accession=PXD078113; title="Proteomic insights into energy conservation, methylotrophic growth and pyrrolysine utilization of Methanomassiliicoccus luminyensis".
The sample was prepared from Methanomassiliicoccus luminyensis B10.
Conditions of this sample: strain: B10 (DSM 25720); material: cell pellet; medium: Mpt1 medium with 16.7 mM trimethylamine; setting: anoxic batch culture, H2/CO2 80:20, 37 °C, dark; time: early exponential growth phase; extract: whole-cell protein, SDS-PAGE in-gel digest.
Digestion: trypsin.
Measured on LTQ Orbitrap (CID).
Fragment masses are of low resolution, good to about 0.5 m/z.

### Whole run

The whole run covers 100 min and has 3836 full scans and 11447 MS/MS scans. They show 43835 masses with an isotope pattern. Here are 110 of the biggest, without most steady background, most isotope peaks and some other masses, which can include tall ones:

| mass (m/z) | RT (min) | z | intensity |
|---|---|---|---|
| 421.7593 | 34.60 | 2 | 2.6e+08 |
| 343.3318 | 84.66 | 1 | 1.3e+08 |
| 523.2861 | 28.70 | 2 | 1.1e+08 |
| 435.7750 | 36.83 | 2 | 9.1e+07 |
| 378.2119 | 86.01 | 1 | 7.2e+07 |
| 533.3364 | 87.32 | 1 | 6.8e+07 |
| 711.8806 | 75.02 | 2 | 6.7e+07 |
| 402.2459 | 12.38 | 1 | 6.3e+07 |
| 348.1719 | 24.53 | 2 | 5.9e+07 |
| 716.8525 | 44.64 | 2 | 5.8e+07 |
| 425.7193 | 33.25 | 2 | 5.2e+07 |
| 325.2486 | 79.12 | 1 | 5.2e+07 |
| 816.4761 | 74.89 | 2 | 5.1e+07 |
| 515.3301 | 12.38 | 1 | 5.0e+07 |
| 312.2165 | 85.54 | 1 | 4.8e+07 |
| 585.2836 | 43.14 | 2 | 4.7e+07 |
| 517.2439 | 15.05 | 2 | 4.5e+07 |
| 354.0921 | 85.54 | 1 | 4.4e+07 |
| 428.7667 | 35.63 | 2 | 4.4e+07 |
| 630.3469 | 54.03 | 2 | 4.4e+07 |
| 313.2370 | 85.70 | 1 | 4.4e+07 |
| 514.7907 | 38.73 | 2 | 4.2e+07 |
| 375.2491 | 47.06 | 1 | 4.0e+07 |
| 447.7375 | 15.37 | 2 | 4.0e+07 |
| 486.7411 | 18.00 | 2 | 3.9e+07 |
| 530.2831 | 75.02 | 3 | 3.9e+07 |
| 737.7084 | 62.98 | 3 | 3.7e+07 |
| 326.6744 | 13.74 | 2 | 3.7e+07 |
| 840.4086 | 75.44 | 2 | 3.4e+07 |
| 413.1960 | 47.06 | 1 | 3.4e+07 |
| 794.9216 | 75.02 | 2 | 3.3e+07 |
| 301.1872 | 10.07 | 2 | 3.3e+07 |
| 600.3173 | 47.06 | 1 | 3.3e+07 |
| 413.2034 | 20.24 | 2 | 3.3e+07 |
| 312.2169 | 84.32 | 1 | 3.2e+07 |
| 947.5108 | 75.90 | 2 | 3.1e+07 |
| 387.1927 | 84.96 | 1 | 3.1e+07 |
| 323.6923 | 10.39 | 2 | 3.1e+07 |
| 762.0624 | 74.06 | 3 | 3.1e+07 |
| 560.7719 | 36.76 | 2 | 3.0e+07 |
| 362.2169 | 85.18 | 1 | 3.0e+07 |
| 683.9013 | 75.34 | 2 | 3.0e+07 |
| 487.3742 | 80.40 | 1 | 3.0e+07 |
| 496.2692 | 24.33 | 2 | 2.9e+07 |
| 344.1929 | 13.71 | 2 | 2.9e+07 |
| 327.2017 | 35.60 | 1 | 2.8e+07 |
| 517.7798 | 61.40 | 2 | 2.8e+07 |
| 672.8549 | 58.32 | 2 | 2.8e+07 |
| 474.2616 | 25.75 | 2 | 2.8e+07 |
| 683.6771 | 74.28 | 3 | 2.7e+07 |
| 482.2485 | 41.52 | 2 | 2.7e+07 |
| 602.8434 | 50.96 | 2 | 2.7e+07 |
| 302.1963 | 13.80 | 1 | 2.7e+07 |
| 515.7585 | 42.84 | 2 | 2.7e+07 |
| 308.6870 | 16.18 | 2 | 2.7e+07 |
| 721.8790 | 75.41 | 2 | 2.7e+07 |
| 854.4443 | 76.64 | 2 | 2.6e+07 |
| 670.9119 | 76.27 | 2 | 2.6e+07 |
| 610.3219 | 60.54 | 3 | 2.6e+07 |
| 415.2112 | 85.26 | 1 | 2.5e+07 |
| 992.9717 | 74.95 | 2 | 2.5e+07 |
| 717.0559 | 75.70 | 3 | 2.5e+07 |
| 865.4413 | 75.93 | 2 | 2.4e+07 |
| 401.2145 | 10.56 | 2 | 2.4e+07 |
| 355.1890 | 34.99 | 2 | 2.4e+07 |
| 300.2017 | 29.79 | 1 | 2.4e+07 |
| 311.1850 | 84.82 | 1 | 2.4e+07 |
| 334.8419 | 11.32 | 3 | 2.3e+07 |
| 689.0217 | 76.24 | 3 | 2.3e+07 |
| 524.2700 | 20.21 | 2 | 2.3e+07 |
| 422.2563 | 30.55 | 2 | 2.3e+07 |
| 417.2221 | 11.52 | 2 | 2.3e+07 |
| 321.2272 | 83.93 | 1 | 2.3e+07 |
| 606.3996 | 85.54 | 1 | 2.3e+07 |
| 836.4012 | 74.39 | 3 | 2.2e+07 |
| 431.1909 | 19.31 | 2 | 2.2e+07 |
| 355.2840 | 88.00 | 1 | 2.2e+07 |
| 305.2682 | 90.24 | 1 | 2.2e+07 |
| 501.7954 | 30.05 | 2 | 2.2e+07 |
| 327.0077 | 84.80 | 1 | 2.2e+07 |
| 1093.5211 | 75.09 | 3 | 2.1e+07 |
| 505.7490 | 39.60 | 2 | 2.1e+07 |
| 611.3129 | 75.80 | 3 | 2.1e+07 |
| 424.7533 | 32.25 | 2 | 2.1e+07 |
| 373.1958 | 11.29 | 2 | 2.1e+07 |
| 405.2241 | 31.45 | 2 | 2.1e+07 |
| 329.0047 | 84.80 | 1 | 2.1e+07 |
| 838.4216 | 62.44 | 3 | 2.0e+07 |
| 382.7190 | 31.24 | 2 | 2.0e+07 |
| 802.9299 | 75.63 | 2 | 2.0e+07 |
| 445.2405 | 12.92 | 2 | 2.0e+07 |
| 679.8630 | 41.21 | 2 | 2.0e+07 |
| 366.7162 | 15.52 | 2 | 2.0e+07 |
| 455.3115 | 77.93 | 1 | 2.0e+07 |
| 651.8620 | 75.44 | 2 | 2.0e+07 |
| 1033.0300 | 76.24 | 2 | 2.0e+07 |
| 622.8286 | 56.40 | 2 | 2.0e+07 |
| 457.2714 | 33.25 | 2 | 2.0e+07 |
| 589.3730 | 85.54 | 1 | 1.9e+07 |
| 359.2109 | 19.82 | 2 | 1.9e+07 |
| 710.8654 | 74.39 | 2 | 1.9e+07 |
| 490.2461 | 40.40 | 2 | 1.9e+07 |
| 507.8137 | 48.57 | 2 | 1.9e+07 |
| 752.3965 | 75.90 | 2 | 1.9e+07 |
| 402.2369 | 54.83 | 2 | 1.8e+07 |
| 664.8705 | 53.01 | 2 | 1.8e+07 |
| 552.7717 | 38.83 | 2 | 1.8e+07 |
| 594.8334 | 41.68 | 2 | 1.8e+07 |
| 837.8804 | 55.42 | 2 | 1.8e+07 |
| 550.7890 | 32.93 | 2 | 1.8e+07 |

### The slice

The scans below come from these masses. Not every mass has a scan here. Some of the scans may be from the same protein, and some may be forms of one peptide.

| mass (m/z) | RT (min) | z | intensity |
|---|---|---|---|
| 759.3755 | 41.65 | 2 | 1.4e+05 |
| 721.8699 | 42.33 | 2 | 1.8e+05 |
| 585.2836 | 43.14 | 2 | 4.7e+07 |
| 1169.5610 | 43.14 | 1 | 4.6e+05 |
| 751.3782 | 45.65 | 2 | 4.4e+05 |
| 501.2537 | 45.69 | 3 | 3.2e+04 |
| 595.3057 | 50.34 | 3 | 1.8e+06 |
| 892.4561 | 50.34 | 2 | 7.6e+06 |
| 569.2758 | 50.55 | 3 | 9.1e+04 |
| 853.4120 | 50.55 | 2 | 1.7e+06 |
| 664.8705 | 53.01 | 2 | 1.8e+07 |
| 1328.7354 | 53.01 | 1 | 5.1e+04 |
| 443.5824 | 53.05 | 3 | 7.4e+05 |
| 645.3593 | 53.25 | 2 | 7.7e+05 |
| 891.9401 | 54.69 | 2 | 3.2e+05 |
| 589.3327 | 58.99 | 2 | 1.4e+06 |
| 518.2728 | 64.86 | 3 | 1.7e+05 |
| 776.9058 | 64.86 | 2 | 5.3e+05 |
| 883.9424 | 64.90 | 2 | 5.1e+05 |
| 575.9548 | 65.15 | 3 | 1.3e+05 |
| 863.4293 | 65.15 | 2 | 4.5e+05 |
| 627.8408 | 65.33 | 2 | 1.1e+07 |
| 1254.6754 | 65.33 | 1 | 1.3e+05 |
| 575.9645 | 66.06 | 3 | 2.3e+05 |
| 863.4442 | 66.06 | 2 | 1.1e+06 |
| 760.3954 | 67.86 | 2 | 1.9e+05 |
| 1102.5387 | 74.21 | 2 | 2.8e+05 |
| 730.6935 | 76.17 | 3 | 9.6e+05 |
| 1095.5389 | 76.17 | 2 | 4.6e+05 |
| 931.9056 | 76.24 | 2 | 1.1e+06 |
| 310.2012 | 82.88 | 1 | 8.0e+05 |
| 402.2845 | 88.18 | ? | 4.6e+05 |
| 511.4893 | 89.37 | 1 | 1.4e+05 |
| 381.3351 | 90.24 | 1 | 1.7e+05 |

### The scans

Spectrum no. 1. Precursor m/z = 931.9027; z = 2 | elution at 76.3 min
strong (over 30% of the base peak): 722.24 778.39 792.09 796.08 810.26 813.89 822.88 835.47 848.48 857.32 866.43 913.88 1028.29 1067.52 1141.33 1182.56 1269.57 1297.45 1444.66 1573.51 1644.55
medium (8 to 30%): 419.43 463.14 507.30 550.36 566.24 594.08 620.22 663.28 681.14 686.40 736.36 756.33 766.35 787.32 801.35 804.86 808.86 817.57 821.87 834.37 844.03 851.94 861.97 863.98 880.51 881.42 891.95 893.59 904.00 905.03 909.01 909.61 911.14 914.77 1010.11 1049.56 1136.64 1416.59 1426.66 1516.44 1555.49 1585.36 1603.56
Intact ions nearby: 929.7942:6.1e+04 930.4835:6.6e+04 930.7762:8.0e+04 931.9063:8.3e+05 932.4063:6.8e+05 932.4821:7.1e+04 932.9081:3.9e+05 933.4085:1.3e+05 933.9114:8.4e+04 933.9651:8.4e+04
Top candidate: SDDEFKLTMDDFEASL
How sure: 99%
Explained peaks: 566.24 is y5, 681.14 is y6, 796.08 is y7, 1028.29 is y9, 1141.33 is y10, 1269.57 is y11, 1416.59 is y12, 594.08 is b5, 722.24 is b6, 835.47 is b7, 1067.52 is b9, 1182.56 is b10, 1297.45 is b11, 1444.66 is b12, 1573.51 is b13, 787.32 is b13(2+), 1644.55 is b14, 822.88 is b14(2+), 866.43 is b15(2+), 663.28 is y6-H2O, 1426.66 is b12-H2O, 1555.49 is b13-H2O

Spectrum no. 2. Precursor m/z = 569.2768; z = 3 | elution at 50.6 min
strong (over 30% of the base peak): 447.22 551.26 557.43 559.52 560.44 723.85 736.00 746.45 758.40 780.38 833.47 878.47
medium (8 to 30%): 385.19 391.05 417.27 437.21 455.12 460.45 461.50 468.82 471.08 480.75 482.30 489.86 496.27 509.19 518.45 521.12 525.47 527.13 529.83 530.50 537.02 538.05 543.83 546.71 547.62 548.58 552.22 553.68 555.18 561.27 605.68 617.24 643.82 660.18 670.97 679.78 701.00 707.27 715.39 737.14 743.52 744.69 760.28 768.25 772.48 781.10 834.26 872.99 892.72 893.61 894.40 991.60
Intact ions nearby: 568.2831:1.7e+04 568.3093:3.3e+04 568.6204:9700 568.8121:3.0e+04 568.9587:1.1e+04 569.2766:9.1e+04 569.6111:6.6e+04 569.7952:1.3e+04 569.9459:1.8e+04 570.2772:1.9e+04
Top candidate: TADNETQLSEDEILK
How sure: 90%
Explained peaks: 617.24 is y5, 746.45 is y6, 833.47 is y7, 417.27 is y7(2+), 538.05 is y9(2+), 760.28 is b7, 437.21 is b8(2+), 480.75 is b9(2+), 723.85 is b13(2+), 780.38 is b14(2+), 385.19 is b4-NH3

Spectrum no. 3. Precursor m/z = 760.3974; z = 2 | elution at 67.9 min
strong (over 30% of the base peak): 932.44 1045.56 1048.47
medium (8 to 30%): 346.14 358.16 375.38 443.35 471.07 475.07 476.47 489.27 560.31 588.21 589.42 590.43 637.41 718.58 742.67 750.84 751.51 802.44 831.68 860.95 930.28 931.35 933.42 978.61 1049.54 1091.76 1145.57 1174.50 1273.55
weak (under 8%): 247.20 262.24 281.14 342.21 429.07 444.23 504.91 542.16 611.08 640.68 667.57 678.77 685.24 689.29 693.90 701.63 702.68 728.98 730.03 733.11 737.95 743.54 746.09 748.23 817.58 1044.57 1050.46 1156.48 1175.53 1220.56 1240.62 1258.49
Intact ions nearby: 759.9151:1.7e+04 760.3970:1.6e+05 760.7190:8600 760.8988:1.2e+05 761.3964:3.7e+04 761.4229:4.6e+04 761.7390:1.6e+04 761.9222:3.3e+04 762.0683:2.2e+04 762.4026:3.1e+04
Top candidate: VFVEIDDIDVVEK
How sure: 99%
Explained peaks: 375.38 is y3, 817.58 is y7, 932.44 is y8, 1045.56 is y9, 1174.50 is y10, 1273.55 is y11, 637.41 is y11(2+), 247.20 is b2, 346.14 is b3, 475.07 is b4, 588.21 is b5, 1145.57 is b10, 358.16 is y3-NH3, 1156.48 is y10-H2O, 560.31 is a5, 751.51 is parent-H2O(2+), 933.42 is y8 isotope, 1175.53 is y10 isotope

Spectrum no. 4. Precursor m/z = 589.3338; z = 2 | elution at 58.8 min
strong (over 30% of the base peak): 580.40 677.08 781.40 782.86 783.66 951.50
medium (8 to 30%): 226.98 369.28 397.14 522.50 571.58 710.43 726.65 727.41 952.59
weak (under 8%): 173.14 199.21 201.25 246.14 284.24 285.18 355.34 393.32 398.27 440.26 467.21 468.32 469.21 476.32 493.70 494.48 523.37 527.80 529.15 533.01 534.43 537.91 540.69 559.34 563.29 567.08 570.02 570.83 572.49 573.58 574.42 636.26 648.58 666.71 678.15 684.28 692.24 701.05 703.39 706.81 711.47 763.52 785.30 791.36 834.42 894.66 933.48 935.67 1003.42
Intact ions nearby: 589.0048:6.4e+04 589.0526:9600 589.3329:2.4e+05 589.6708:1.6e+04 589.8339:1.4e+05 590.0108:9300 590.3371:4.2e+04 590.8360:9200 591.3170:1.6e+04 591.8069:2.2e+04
Top candidate: IIGIADTTFAR
How sure: 99%
Explained peaks: 246.14 is y2, 393.32 is y3, 494.48 is y4, 710.43 is y6, 781.40 is y7, 951.50 is y9, 226.98 is b2, 284.24 is b3, 397.14 is b4, 684.28 is b7, 1003.42 is b10, 933.48 is y9-H2O, 199.21 is a2, 369.28 is a4, 580.40 is parent-H2O(2+), 398.27 is b4 isotope, 711.47 is y6 isotope, 952.59 is y9 isotope

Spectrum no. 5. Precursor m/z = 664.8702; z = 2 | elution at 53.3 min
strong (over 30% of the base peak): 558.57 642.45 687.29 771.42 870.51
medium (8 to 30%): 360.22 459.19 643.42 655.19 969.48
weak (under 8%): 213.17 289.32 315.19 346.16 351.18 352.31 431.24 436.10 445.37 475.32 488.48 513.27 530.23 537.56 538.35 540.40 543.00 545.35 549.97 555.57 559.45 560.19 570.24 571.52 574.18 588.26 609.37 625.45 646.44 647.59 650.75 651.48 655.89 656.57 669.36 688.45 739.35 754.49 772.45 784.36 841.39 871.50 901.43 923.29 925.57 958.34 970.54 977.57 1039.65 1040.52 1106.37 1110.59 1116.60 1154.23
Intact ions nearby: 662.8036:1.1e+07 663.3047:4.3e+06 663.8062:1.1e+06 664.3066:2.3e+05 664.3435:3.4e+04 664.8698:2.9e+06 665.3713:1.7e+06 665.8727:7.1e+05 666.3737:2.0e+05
Top candidate: LVFVVEPGQANR
How sure: 99%
Explained peaks: 289.32 is y2, 488.48 is y4, 545.35 is y5, 642.45 is y6, 771.42 is y7, 870.51 is y8, 1116.60 is y10, 459.19 is b4, 558.57 is b5, 687.29 is b6, 841.39 is b8, 1040.52 is b10, 540.40 is b5-H2O, 431.24 is a4, 360.22 is y3 or b3, 969.48 is y9 or b9, 655.89 is parent-H2O(2+), 559.45 is b5 isotope, 643.42 is y6 isotope, 688.45 is b6 isotope, 772.45 is y7 isotope, 871.50 is y8 isotope

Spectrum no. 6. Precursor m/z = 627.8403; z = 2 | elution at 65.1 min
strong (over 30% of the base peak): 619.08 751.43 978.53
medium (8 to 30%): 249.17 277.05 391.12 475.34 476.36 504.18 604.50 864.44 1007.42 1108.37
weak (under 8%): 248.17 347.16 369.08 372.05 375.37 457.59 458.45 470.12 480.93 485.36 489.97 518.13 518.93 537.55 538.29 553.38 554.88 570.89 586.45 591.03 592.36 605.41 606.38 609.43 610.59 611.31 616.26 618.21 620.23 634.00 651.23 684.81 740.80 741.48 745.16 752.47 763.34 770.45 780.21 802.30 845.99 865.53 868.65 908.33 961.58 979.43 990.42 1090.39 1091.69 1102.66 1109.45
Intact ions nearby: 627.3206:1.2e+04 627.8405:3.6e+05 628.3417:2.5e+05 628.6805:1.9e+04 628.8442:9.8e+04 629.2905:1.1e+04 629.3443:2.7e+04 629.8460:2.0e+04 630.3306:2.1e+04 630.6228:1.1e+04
Top candidate: YINLFEQVTK
How sure: 99%
Explained peaks: 248.17 is y2, 347.16 is y3, 475.34 is y4, 604.50 is y5, 751.43 is y6, 864.44 is y7, 978.53 is y8, 277.05 is b2, 391.12 is b3, 504.18 is b4, 651.23 is b5, 780.21 is b6, 908.33 is b7, 1007.42 is b8, 1108.37 is b9, 961.58 is y8-NH3, 763.34 is b6-NH3, 990.42 is b8-NH3, 1090.39 is b9-H2O, 249.17 is a2, 476.36 is a4, 619.08 is parent-H2O(2+), 605.41 is y5 isotope, 752.47 is y6 isotope, 865.53 is y7 isotope, 1109.45 is b9 isotope

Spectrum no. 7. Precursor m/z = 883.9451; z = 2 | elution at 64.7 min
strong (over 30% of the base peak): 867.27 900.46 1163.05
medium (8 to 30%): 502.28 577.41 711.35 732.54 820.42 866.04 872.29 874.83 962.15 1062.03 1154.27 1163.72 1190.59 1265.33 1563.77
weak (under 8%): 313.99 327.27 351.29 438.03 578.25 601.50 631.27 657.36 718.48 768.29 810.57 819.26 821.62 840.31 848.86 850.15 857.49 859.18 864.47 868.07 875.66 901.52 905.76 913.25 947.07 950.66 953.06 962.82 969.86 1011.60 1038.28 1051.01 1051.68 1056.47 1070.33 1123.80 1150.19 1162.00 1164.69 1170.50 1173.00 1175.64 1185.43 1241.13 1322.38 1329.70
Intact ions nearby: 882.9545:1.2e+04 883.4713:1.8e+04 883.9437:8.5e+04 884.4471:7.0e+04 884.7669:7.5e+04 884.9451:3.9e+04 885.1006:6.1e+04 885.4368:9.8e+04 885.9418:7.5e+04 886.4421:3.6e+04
Top candidate: (pyro)-QVNISGEGVPAMVGSGPGK
How sure: 99%
Explained peaks: 502.28 is y6, 732.54 is y8, 900.46 is y10, 1056.47 is y12, 1329.70 is y15, 711.35 is b7, 768.29 is b8, 867.27 is b9, 1563.77 is b17, 874.83 is parent-H2O(2+), 901.52 is y10 isotope

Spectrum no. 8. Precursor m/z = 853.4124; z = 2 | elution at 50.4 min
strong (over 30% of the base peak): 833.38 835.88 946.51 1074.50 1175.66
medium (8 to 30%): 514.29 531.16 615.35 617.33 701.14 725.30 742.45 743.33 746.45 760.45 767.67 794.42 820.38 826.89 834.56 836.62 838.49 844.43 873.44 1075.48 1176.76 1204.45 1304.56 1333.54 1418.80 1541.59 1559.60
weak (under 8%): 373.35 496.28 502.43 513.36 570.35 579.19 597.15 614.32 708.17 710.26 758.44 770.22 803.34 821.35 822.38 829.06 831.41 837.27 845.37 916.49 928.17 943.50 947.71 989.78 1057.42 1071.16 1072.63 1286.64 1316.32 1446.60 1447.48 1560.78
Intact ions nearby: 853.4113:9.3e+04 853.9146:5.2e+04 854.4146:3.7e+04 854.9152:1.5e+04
The same neutral mass as scan 2, at another charge and at about the same time. The peaks in common include scan 2's b7, y5, y6 and y7.
Top candidate: TADNETQLSEDEILK
How sure: 99%
Explained peaks: 373.35 is y3, 502.43 is y4, 617.33 is y5, 746.45 is y6, 833.38 is y7, 946.51 is y8, 1074.50 is y9, 1175.66 is y10, 1304.56 is y11, 1418.80 is y12, 767.67 is y13(2+), 531.16 is b5, 760.45 is b7, 873.44 is b8, 1204.45 is b11, 1333.54 is b12, 1446.60 is b13, 1559.60 is b14, 1057.42 is y9-NH3, 1286.64 is y11-H2O, 513.36 is b5-H2O, 514.29 is b5-NH3, 614.32 is b6-H2O, 615.35 is b6-NH3, 742.45 is b7-H2O, 743.33 is b7-NH3, 943.50 is b9-NH3, 1072.63 is b10-NH3, 1541.59 is b14-H2O, 844.43 is parent-H2O(2+), 834.56 is y7 isotope, 1075.48 is y9 isotope, 1176.76 is y10 isotope, 1447.48 is b13 isotope, 1560.78 is b14 isotope

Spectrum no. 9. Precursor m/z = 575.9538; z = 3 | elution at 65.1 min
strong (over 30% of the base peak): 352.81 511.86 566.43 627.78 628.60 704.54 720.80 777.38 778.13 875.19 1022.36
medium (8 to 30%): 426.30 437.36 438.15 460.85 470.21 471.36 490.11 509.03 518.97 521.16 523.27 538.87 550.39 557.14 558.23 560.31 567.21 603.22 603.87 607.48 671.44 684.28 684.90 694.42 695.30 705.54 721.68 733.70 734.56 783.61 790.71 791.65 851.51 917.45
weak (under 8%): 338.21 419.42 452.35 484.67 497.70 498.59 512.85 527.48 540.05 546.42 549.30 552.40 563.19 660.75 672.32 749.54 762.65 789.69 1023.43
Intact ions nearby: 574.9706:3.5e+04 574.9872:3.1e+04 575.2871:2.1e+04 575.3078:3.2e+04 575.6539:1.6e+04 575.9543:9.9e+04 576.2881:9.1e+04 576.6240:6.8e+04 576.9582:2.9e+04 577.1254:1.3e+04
Top candidate: VEYEPEQFPGLVYR
How sure: 99%
Explained peaks: 338.21 is y2, 437.36 is y3, 550.39 is y4, 607.48 is y5, 704.54 is y6, 352.81 is y6(2+), 851.51 is y7, 426.30 is y7(2+), 490.11 is y8(2+), 603.22 is y10(2+), 749.54 is y12(2+), 521.16 is b4, 875.19 is b7, 438.15 is b7(2+), 1022.36 is b8, 511.86 is b8(2+), 560.31 is b9(2+), 695.30 is b12(2+), 705.54 is y6 isotope, 1023.43 is b8 isotope

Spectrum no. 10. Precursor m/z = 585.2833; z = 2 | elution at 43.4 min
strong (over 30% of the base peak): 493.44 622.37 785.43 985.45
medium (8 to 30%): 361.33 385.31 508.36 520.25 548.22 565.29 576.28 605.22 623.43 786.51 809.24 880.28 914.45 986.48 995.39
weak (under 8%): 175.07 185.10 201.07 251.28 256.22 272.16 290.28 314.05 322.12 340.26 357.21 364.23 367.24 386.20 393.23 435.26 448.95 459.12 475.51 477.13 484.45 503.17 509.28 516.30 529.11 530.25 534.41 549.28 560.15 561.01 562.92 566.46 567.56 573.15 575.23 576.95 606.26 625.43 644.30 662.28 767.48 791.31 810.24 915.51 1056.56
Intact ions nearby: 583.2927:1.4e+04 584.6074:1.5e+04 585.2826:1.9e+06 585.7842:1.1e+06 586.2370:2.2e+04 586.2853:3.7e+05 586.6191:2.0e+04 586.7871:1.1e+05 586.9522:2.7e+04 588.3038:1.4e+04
Top candidate: LAAEYGGFADR
How sure: 99%
Explained peaks: 175.07 is y1, 290.28 is y2, 361.33 is y3, 508.36 is y4, 565.29 is y5, 622.37 is y6, 785.43 is y7, 393.23 is y7(2+), 914.45 is y8, 985.45 is y9, 493.44 is y9(2+), 1056.56 is y10, 185.10 is b2, 256.22 is b3, 385.31 is b4, 548.22 is b5, 809.24 is b8, 880.28 is b9, 995.39 is b10, 367.24 is b4-H2O, 530.25 is b5-H2O, 791.31 is b8-H2O, 357.21 is a4, 605.22 is b6 or y6-NH3, 576.28 is parent-H2O(2+), 386.20 is b4 isotope, 509.28 is y4 isotope, 549.28 is b5 isotope, 566.46 is y5 isotope, 623.43 is y6 isotope, 786.51 is y7 isotope, 810.24 is b8 isotope, 915.51 is y8 isotope, 986.48 is y9 isotope

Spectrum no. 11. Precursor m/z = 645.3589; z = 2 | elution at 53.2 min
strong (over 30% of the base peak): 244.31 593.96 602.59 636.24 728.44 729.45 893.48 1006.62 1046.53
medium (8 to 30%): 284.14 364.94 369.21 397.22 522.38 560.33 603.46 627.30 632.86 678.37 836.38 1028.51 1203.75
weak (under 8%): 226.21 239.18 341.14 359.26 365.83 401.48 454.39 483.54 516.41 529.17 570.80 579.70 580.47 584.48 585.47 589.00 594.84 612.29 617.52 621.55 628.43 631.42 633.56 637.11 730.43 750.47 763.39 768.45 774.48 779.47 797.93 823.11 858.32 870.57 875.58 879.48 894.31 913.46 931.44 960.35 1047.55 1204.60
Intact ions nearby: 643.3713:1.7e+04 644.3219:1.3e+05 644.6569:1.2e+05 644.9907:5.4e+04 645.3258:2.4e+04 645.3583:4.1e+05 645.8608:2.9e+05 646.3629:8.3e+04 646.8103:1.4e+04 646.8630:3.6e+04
Top candidate: IGIIGGTGVYPDK
How sure: 65%
Runners-up: IGIIGGTGVYDPK [35%]
Explained peaks (top candidate): 359.26 is y3, 522.38 is y4, 678.37 is y6, 779.47 is y7, 836.38 is y8, 893.48 is y9, 1006.62 is y10, 560.33 is y11(2+), 284.14 is b3, 397.22 is b4, 454.39 is b5, 612.29 is b7, 768.45 is b9, 931.44 is b10, 1028.51 is b11, 341.14 is y3-H2O, 750.47 is b9-H2O, 913.46 is b10-H2O, 369.21 is a4, 636.24 is parent-H2O(2+), 894.31 is y9 isotope

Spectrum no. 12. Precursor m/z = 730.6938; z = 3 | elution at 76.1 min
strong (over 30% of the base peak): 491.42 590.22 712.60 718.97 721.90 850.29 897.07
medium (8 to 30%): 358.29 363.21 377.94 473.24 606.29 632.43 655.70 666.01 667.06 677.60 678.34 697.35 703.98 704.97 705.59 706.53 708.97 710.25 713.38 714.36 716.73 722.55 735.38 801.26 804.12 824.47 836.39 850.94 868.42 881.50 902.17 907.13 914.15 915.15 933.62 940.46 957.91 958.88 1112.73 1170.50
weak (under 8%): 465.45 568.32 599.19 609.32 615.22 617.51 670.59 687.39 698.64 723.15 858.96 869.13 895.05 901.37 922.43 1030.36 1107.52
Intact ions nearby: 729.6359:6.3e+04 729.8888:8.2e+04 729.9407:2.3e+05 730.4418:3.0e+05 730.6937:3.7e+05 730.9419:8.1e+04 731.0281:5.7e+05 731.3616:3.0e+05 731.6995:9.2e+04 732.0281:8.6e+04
Top candidate: GPNEPGGIPFGFLADMVQSTR
How sure: 90%
Explained peaks: 363.21 is y3, 491.42 is y4, 590.22 is y5, 836.39 is y7, 897.07 is y17(2+), 609.32 is b7, 1170.50 is b12, 850.29 is b17(2+), 957.91 is b19(2+), 473.24 is y4-H2O, 801.26 is b16(2+) or b9-H2O

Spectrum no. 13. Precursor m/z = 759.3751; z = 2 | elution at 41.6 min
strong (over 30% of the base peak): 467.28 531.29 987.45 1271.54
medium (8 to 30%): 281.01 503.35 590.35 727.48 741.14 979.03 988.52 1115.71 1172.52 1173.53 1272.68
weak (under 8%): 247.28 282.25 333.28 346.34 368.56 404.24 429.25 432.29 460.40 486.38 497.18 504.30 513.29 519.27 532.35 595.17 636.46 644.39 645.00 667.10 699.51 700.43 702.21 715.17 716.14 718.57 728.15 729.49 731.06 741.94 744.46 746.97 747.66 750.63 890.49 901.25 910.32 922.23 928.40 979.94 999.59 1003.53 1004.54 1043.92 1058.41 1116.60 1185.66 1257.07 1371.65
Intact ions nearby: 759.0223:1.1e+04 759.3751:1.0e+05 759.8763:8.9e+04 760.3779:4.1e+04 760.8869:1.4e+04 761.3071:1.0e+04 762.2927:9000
Top candidate: VM(ox)VGGAPATQAWADK
How sure: 99%
Explained peaks: 333.28 is y3, 519.27 is y4, 590.35 is y5, 718.57 is y6, 890.49 is y8, 987.45 is y9, 1058.41 is y10, 1115.71 is y11, 1172.52 is y12, 1271.54 is y13, 636.46 is y13(2+), 247.28 is b2, 346.34 is b3, 460.40 is b5, 531.29 is b6, 699.51 is b8, 928.40 is b10, 999.59 is b11, 1185.66 is b12, 1371.65 is b14, 513.29 is b6-H2O, 910.32 is b10-H2O, 432.29 is a5, 503.35 is a6, 532.35 is b6 isotope, 988.52 is y9 isotope, 1116.60 is y11 isotope, 1173.53 is y12 isotope, 1272.68 is y13 isotope

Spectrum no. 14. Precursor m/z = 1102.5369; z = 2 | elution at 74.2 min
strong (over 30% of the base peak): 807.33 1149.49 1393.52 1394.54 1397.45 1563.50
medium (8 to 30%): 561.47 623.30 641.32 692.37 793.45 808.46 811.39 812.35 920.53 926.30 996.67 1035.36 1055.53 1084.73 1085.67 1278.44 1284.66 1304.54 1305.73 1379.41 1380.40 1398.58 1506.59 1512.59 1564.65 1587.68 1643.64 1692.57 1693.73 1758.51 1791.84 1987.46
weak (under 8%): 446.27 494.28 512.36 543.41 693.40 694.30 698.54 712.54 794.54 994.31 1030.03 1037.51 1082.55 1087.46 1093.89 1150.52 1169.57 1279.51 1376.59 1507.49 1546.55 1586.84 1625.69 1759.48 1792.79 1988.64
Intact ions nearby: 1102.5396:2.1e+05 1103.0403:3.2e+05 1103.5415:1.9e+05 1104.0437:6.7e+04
Top candidate: IVTVVEGIDENDIDMDDLAK
How sure: 99%
Explained peaks: 446.27 is y4, 561.47 is y5, 692.37 is y6, 807.33 is y7, 920.53 is y8, 1035.36 is y9, 1149.49 is y10, 1278.44 is y11, 1393.52 is y12, 1506.59 is y13, 1563.50 is y14, 1692.57 is y15, 1791.84 is y16, 996.67 is y18(2+), 512.36 is b5, 641.32 is b6, 698.54 is b7, 811.39 is b8, 926.30 is b9, 1055.53 is b10, 1169.57 is b11, 1284.66 is b12, 1397.45 is b13, 1512.59 is b14, 1643.64 is b15, 1758.51 is b16, 1376.59 is y12-NH3, 1546.55 is y14-NH3, 494.28 is b5-H2O, 623.30 is b6-H2O, 793.45 is b8-H2O, 1037.51 is b10-H2O, 1379.41 is b13-H2O, 1625.69 is b15-H2O, 693.40 is y6 isotope, 794.54 is b8-H2O isotope, 808.46 is y7 isotope, 812.35 is b8 isotope, 1150.52 is y10 isotope, 1279.51 is y11 isotope, 1380.40 is b13-H2O isotope, 1394.54 is y12 isotope, 1398.58 is b13 isotope, 1507.49 is y13 isotope, 1564.65 is y14 isotope, 1693.73 is y15 isotope, 1759.48 is b16 isotope, 1792.79 is y16 isotope

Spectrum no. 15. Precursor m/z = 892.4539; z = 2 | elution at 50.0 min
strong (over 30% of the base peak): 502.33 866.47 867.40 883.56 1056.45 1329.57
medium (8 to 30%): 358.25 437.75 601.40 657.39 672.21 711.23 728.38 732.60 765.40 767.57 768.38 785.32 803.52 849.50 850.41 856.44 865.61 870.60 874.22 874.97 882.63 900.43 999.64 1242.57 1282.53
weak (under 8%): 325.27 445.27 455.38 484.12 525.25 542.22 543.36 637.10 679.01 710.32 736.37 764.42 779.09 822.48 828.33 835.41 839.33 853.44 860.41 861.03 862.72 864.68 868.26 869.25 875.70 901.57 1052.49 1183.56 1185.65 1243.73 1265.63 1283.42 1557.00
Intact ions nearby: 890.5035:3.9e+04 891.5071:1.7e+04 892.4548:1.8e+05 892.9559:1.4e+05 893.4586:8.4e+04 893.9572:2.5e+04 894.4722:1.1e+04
Compared with scan 7, this peptide measures about 17.02 Da heavier. The peaks in common include scan 7's y6, y8, y10, y12 and y15. Moved by the same mass: that scan's b7 to 728.38, b8 to 785.32.
Top candidate: QVNISGEGVPAMVGSGPGK
How sure: 99%
Explained peaks: 358.25 is y4, 445.27 is y5, 502.33 is y6, 601.40 is y7, 732.60 is y8, 803.52 is y9, 900.43 is y10, 999.64 is y11, 1056.45 is y12, 1185.65 is y13, 1242.57 is y14, 1329.57 is y15, 1557.00 is y17, 779.09 is y17(2+), 455.38 is b4, 542.22 is b5, 728.38 is b7, 785.32 is b8, 1052.49 is b11, 1183.56 is b12, 1282.53 is b13, 325.27 is b3-NH3, 525.25 is b5-NH3, 710.32 is b7-H2O, 711.23 is b7-NH3, 767.57 is b8-H2O, 768.38 is b8-NH3, 866.47 is b9-H2O, 867.40 is b9-NH3, 1265.63 is b13-NH3, 856.44 is a9, 883.56 is parent-H2O(2+), 868.26 is b9-NH3 isotope, 901.57 is y10 isotope, 1243.73 is y14 isotope, 1283.42 is b13 isotope

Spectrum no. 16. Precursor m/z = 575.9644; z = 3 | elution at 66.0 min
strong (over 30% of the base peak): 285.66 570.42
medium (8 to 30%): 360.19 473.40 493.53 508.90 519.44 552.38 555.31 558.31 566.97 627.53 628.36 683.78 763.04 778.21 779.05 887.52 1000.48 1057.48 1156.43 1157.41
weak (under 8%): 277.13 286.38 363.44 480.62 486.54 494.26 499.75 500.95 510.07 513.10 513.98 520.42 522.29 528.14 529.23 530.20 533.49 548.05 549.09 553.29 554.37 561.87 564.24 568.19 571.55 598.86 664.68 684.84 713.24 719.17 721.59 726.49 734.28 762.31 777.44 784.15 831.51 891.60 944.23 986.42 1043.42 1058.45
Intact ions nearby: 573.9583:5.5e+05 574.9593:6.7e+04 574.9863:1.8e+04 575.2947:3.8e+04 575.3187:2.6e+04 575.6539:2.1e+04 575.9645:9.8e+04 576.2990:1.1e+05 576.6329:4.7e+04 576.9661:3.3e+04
Top candidate: GIPMMNQDIGVPLGQR
How sure: 99%
Explained peaks: 360.19 is y3, 473.40 is y4, 570.42 is y5, 285.66 is y5(2+), 726.49 is y7, 598.86 is y11(2+), 778.21 is y14(2+), 530.20 is b5, 887.52 is b8, 1000.48 is b9, 500.95 is b9(2+), 1057.48 is b10, 627.53 is b12(2+), 683.78 is b13(2+), 552.38 is y5-H2O, 571.55 is y5 isotope, 1058.45 is b10 isotope

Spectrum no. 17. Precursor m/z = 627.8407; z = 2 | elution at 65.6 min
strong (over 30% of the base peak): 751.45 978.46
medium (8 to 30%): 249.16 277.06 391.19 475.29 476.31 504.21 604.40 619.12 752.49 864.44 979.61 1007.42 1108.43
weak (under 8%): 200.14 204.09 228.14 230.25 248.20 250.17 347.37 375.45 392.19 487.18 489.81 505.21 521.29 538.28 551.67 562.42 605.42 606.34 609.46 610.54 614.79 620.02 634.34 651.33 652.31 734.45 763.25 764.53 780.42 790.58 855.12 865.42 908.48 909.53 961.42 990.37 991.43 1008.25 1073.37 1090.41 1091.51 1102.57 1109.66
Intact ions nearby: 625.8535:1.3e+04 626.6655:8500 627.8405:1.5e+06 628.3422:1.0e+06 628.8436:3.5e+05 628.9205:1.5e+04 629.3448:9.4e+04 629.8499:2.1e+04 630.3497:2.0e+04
The same precursor as scan 6. Shared peaks include scan 6's b9, y2, y3, y4, y5, y6, y7 and y8.
Top candidate: YINLFEQVTK
How sure: 99%
Explained peaks: 248.20 is y2, 347.37 is y3, 475.29 is y4, 604.40 is y5, 751.45 is y6, 864.44 is y7, 978.46 is y8, 489.81 is y8(2+), 277.06 is b2, 391.19 is b3, 504.21 is b4, 651.33 is b5, 780.42 is b6, 908.48 is b7, 1007.42 is b8, 1108.43 is b9, 961.42 is y8-NH3, 634.34 is b5-NH3, 763.25 is b6-NH3, 990.37 is b8-NH3, 249.16 is a2, 476.31 is a4, 619.12 is parent-H2O(2+), 392.19 is b3 isotope, 505.21 is b4 isotope, 605.42 is y5 isotope, 652.31 is b5 isotope, 752.49 is y6 isotope, 865.42 is y7 isotope, 909.53 is b7 isotope, 979.61 is y8 isotope, 991.43 is b8-NH3 isotope, 1008.25 is b8 isotope

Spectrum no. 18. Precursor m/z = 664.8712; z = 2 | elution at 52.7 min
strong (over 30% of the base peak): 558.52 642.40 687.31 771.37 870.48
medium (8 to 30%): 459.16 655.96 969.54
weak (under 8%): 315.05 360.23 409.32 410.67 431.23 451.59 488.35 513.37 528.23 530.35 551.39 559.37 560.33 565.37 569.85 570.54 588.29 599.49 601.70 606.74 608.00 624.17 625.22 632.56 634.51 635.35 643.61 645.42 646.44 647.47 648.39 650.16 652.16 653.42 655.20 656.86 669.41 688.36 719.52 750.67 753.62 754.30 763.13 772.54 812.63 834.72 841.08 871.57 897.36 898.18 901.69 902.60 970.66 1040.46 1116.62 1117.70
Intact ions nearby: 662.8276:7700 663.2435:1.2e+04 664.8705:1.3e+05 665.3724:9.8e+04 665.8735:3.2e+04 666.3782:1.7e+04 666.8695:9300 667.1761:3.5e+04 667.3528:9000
The same precursor as scan 5. Shared peaks include scan 5's b4, b5, b6, y4, y6, y7, y8 and y10.
Top candidate: LVFVVEPGQANR
How sure: 99%
Explained peaks: 488.35 is y4, 642.40 is y6, 771.37 is y7, 870.48 is y8, 1116.62 is y10, 459.16 is b4, 558.52 is b5, 687.31 is b6, 528.23 is y5-NH3, 669.41 is b6-H2O, 431.23 is a4, 530.35 is a5, 969.54 is y9 or b9, 655.96 is parent-H2O(2+), 559.37 is b5 isotope, 688.36 is b6 isotope, 772.54 is y7 isotope, 871.57 is y8 isotope, 1117.70 is y10 isotope

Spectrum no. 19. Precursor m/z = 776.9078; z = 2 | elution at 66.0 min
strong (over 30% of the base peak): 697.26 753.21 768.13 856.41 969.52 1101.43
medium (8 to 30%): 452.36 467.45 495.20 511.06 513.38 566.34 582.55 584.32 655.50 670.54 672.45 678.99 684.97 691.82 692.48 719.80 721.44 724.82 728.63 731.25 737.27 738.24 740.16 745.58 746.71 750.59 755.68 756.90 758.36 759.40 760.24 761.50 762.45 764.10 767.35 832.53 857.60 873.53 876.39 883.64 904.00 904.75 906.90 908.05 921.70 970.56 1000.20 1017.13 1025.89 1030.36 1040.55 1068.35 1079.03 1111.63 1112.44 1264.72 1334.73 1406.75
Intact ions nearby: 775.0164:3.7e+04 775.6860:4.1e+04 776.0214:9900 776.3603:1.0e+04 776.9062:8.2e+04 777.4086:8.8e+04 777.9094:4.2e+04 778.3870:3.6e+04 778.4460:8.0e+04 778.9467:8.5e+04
Top candidate: LAAGEAAIADFAYAAK
How sure: 99%
Explained peaks: 452.36 is y4, 670.54 is y6, 856.41 is y8, 969.52 is y9, 1040.55 is y10, 1111.63 is y11, 684.97 is y14(2+), 513.38 is b6, 584.32 is b7, 697.26 is b8, 883.64 is b10, 1030.36 is b11, 1101.43 is b12, 1264.72 is b13, 1406.75 is b15, 495.20 is b6-H2O, 566.34 is b7-H2O, 768.13 is parent-H2O(2+), 857.60 is y8 isotope, 970.56 is y9 isotope, 1112.44 is y11 isotope

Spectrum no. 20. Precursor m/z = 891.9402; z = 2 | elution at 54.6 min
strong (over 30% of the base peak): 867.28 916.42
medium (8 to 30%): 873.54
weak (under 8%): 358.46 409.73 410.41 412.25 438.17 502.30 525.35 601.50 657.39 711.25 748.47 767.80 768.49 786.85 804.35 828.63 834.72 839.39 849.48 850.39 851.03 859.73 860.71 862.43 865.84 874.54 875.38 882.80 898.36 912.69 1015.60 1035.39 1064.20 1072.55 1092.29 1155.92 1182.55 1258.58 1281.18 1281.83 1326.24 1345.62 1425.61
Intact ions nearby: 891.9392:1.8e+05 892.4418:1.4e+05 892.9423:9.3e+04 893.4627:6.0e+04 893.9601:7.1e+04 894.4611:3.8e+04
Against scan 7, this peptide measures about 15.99 Da heavier. The peaks in common include scan 7's b7, b8, b9 and y6. Moved by the same mass: that scan's y8 to 748.47, y10 to 916.42, y12 to 1072.55, y15 to 1345.62.
Top candidate: (pyro)-QVNISGEGVPAM(ox)VGSGPGK
How sure: 99%
Explained peaks: 502.30 is y6, 748.47 is y8, 916.42 is y10, 1015.60 is y11, 1072.55 is y12, 1258.58 is y14, 1345.62 is y15, 786.85 is y17(2+), 438.17 is b4, 711.25 is b7, 768.49 is b8, 867.28 is b9, 1035.39 is b11, 1182.55 is b12, 1281.83 is b13, 1425.61 is b15, 850.39 is b9-NH3, 839.39 is a9

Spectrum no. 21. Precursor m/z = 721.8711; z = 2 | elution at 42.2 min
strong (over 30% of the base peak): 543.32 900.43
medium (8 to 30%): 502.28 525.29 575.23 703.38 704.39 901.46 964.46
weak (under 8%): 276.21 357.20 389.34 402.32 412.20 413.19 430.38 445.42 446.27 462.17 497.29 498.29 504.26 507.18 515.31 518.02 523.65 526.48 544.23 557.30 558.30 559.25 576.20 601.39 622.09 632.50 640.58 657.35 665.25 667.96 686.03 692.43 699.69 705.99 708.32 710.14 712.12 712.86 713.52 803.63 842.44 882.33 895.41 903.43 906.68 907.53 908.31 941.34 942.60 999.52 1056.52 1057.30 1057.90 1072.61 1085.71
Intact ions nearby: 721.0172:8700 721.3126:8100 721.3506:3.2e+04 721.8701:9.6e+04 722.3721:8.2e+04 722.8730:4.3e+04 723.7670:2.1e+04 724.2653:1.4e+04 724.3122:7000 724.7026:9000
Compared with scan 15, the neutral mass is about 341.17 Da lighter. Shared peaks include that scan's y6, y7, y10 and y12. Moved by the same mass: that scan's b12 to 842.44 (b9 here), b13 to 941.34 (b10 here).
Top candidate: ISGEGVPAMVGSGPGK
How sure: 99%
Explained peaks: 502.28 is y6, 601.39 is y7, 900.43 is y10, 1056.52 is y12, 543.32 is b6, 842.44 is b9, 941.34 is b10, 525.29 is b6-H2O, 515.31 is a6, 712.86 is parent-H2O(2+), 526.48 is b6-H2O isotope, 544.23 is b6 isotope, 901.46 is y10 isotope

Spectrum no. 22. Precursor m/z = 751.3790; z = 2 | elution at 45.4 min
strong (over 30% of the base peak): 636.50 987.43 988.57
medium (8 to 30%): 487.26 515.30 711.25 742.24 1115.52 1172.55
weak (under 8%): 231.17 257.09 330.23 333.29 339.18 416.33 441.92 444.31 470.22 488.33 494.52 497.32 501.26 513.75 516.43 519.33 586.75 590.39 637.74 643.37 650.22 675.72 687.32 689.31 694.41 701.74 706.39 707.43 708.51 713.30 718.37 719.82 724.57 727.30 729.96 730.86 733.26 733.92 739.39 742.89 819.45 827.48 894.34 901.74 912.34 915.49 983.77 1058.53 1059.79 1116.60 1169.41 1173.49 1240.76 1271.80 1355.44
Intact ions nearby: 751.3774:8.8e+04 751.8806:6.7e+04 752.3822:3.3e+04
Compared with scan 13, the neutral mass is about 15.99 Da lighter. Shared peaks include that scan's y5, y6, y9, y10, y11, y12, y13 and y13(2+). Moved by the same mass: scan 13's b2 to 231.17, b3 to 330.23, b6 to 515.30, b10 to 912.34, b12 to 1169.41.
Top candidate: VMVGGAPATQAWADK
How sure: 99%
Explained peaks: 333.29 is y3, 519.33 is y4, 590.39 is y5, 718.37 is y6, 819.45 is y7, 987.43 is y9, 1058.53 is y10, 1115.52 is y11, 1172.55 is y12, 1271.80 is y13, 636.50 is y13(2+), 231.17 is b2, 330.23 is b3, 515.30 is b6, 912.34 is b10, 1169.41 is b12, 1240.76 is b13, 501.26 is y4-H2O, 497.32 is b6-H2O, 416.33 is a5, 487.26 is a6, 742.24 is parent-H2O(2+), 516.43 is b6 isotope, 988.57 is y9 isotope, 1116.60 is y11 isotope, 1173.49 is y12 isotope

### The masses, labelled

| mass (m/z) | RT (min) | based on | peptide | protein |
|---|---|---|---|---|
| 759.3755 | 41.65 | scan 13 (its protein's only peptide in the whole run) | VM(ox)VGGAPATQAWADK | Dimethylamine methyltransferase corrinoid protein (R9T5N0) (rests on one peptide) |
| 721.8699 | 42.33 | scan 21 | ISGEGVPAMVGSGPGK | mcrD |
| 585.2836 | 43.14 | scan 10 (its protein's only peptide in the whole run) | LAAEYGGFADR | rps19e (rests on one peptide) |
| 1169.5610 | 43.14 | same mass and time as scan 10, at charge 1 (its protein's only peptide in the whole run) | LAAEYGGFADR | rps19e (rests on one peptide) |
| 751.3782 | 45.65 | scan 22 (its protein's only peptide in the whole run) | VMVGGAPATQAWADK | Dimethylamine methyltransferase corrinoid protein (R9T5N0) (rests on one peptide) |
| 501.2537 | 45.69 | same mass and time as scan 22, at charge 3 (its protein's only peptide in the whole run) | VMVGGAPATQAWADK | Dimethylamine methyltransferase corrinoid protein (R9T5N0) (rests on one peptide) |
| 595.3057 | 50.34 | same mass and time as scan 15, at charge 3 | QVNISGEGVPAMVGSGPGK | mcrD |
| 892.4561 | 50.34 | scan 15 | QVNISGEGVPAMVGSGPGK | mcrD |
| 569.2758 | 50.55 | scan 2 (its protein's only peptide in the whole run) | TADNETQLSEDEILK | Methyl-viologen-reducing hydrogenase subunit G (R9T554) (rests on one peptide) |
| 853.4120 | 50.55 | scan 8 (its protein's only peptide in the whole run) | TADNETQLSEDEILK | Methyl-viologen-reducing hydrogenase subunit G (R9T554) (rests on one peptide) |
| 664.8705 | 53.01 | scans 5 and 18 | LVFVVEPGQANR | nusA |
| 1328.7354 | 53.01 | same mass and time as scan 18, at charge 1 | LVFVVEPGQANR | nusA |
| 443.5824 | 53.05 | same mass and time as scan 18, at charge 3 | LVFVVEPGQANR | nusA |
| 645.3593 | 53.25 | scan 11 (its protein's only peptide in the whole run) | IGIIGGTGVYPDK (uncertain) | mtnP, if the peptide is right (rests on one peptide) |
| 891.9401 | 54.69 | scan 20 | (pyro)-QVNISGEGVPAM(ox)VGSGPGK | mcrD |
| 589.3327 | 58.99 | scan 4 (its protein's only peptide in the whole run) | IIGIADTTFAR | Riboflavin synthase (R9T956) (rests on one peptide) |
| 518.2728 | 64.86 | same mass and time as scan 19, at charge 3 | LAAGEAAIADFAYAAK | Methyl-coenzyme M reductase subunit alpha (R9TAZ9) |
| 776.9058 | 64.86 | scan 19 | LAAGEAAIADFAYAAK | Methyl-coenzyme M reductase subunit alpha (R9TAZ9) |
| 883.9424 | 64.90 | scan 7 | (pyro)-QVNISGEGVPAMVGSGPGK | mcrD |
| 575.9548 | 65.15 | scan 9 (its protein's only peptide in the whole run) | VEYEPEQFPGLVYR | tbp (rests on one peptide) |
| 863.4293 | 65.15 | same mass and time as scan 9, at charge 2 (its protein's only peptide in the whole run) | VEYEPEQFPGLVYR | tbp (rests on one peptide) |
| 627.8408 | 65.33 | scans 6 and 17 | YINLFEQVTK | nusA |
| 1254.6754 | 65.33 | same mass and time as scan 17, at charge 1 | YINLFEQVTK | nusA |
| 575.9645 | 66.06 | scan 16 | GIPMMNQDIGVPLGQR | Methyl-coenzyme M reductase subunit alpha (R9TAZ9) |
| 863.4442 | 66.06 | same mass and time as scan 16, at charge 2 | GIPMMNQDIGVPLGQR | Methyl-coenzyme M reductase subunit alpha (R9TAZ9) |
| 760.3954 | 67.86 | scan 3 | VFVEIDDIDVVEK | mcrD |
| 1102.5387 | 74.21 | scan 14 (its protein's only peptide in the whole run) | IVTVVEGIDENDIDMDDLAK | Protein translation factor SUI1 homolog (R9T852) (rests on one peptide) |
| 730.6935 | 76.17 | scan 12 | GPNEPGGIPFGFLADMVQSTR | Methyl-coenzyme M reductase subunit alpha (R9TAZ9) |
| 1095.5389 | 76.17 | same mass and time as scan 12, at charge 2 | GPNEPGGIPFGFLADMVQSTR | Methyl-coenzyme M reductase subunit alpha (R9TAZ9) |
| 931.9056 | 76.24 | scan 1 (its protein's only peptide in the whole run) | SDDEFKLTMDDFEASL | rps2P (rests on one peptide) |
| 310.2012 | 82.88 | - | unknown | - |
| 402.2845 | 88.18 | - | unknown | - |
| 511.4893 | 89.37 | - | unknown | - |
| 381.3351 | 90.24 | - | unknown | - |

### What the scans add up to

- Scans 3, 7, 15, 20 and 21: 3 peptides of McrD (methyl-coenzyme M reductase operon protein D) (mcrD, A0AAT8XUI9, Methanomassiliicoccus luminyensis). These scans cover residues 42-60 and 88-100 of its 139 residues.
- Scans 5, 6, 17 and 18: 2 peptides of Probable transcription termination protein NusA (nusA, R9TCN9, Methanomassiliicoccus intestinalis). These scans cover residues 14-23 and 36-47 of its 142 residues.
- Scans 12, 16 and 19: 3 peptides of Methyl-coenzyme M reductase subunit alpha (MMINT_15640, R9TAZ9, Methanomassiliicoccus intestinalis). These scans cover residues 52-67, 241-256 and 274-294 of its 551 residues.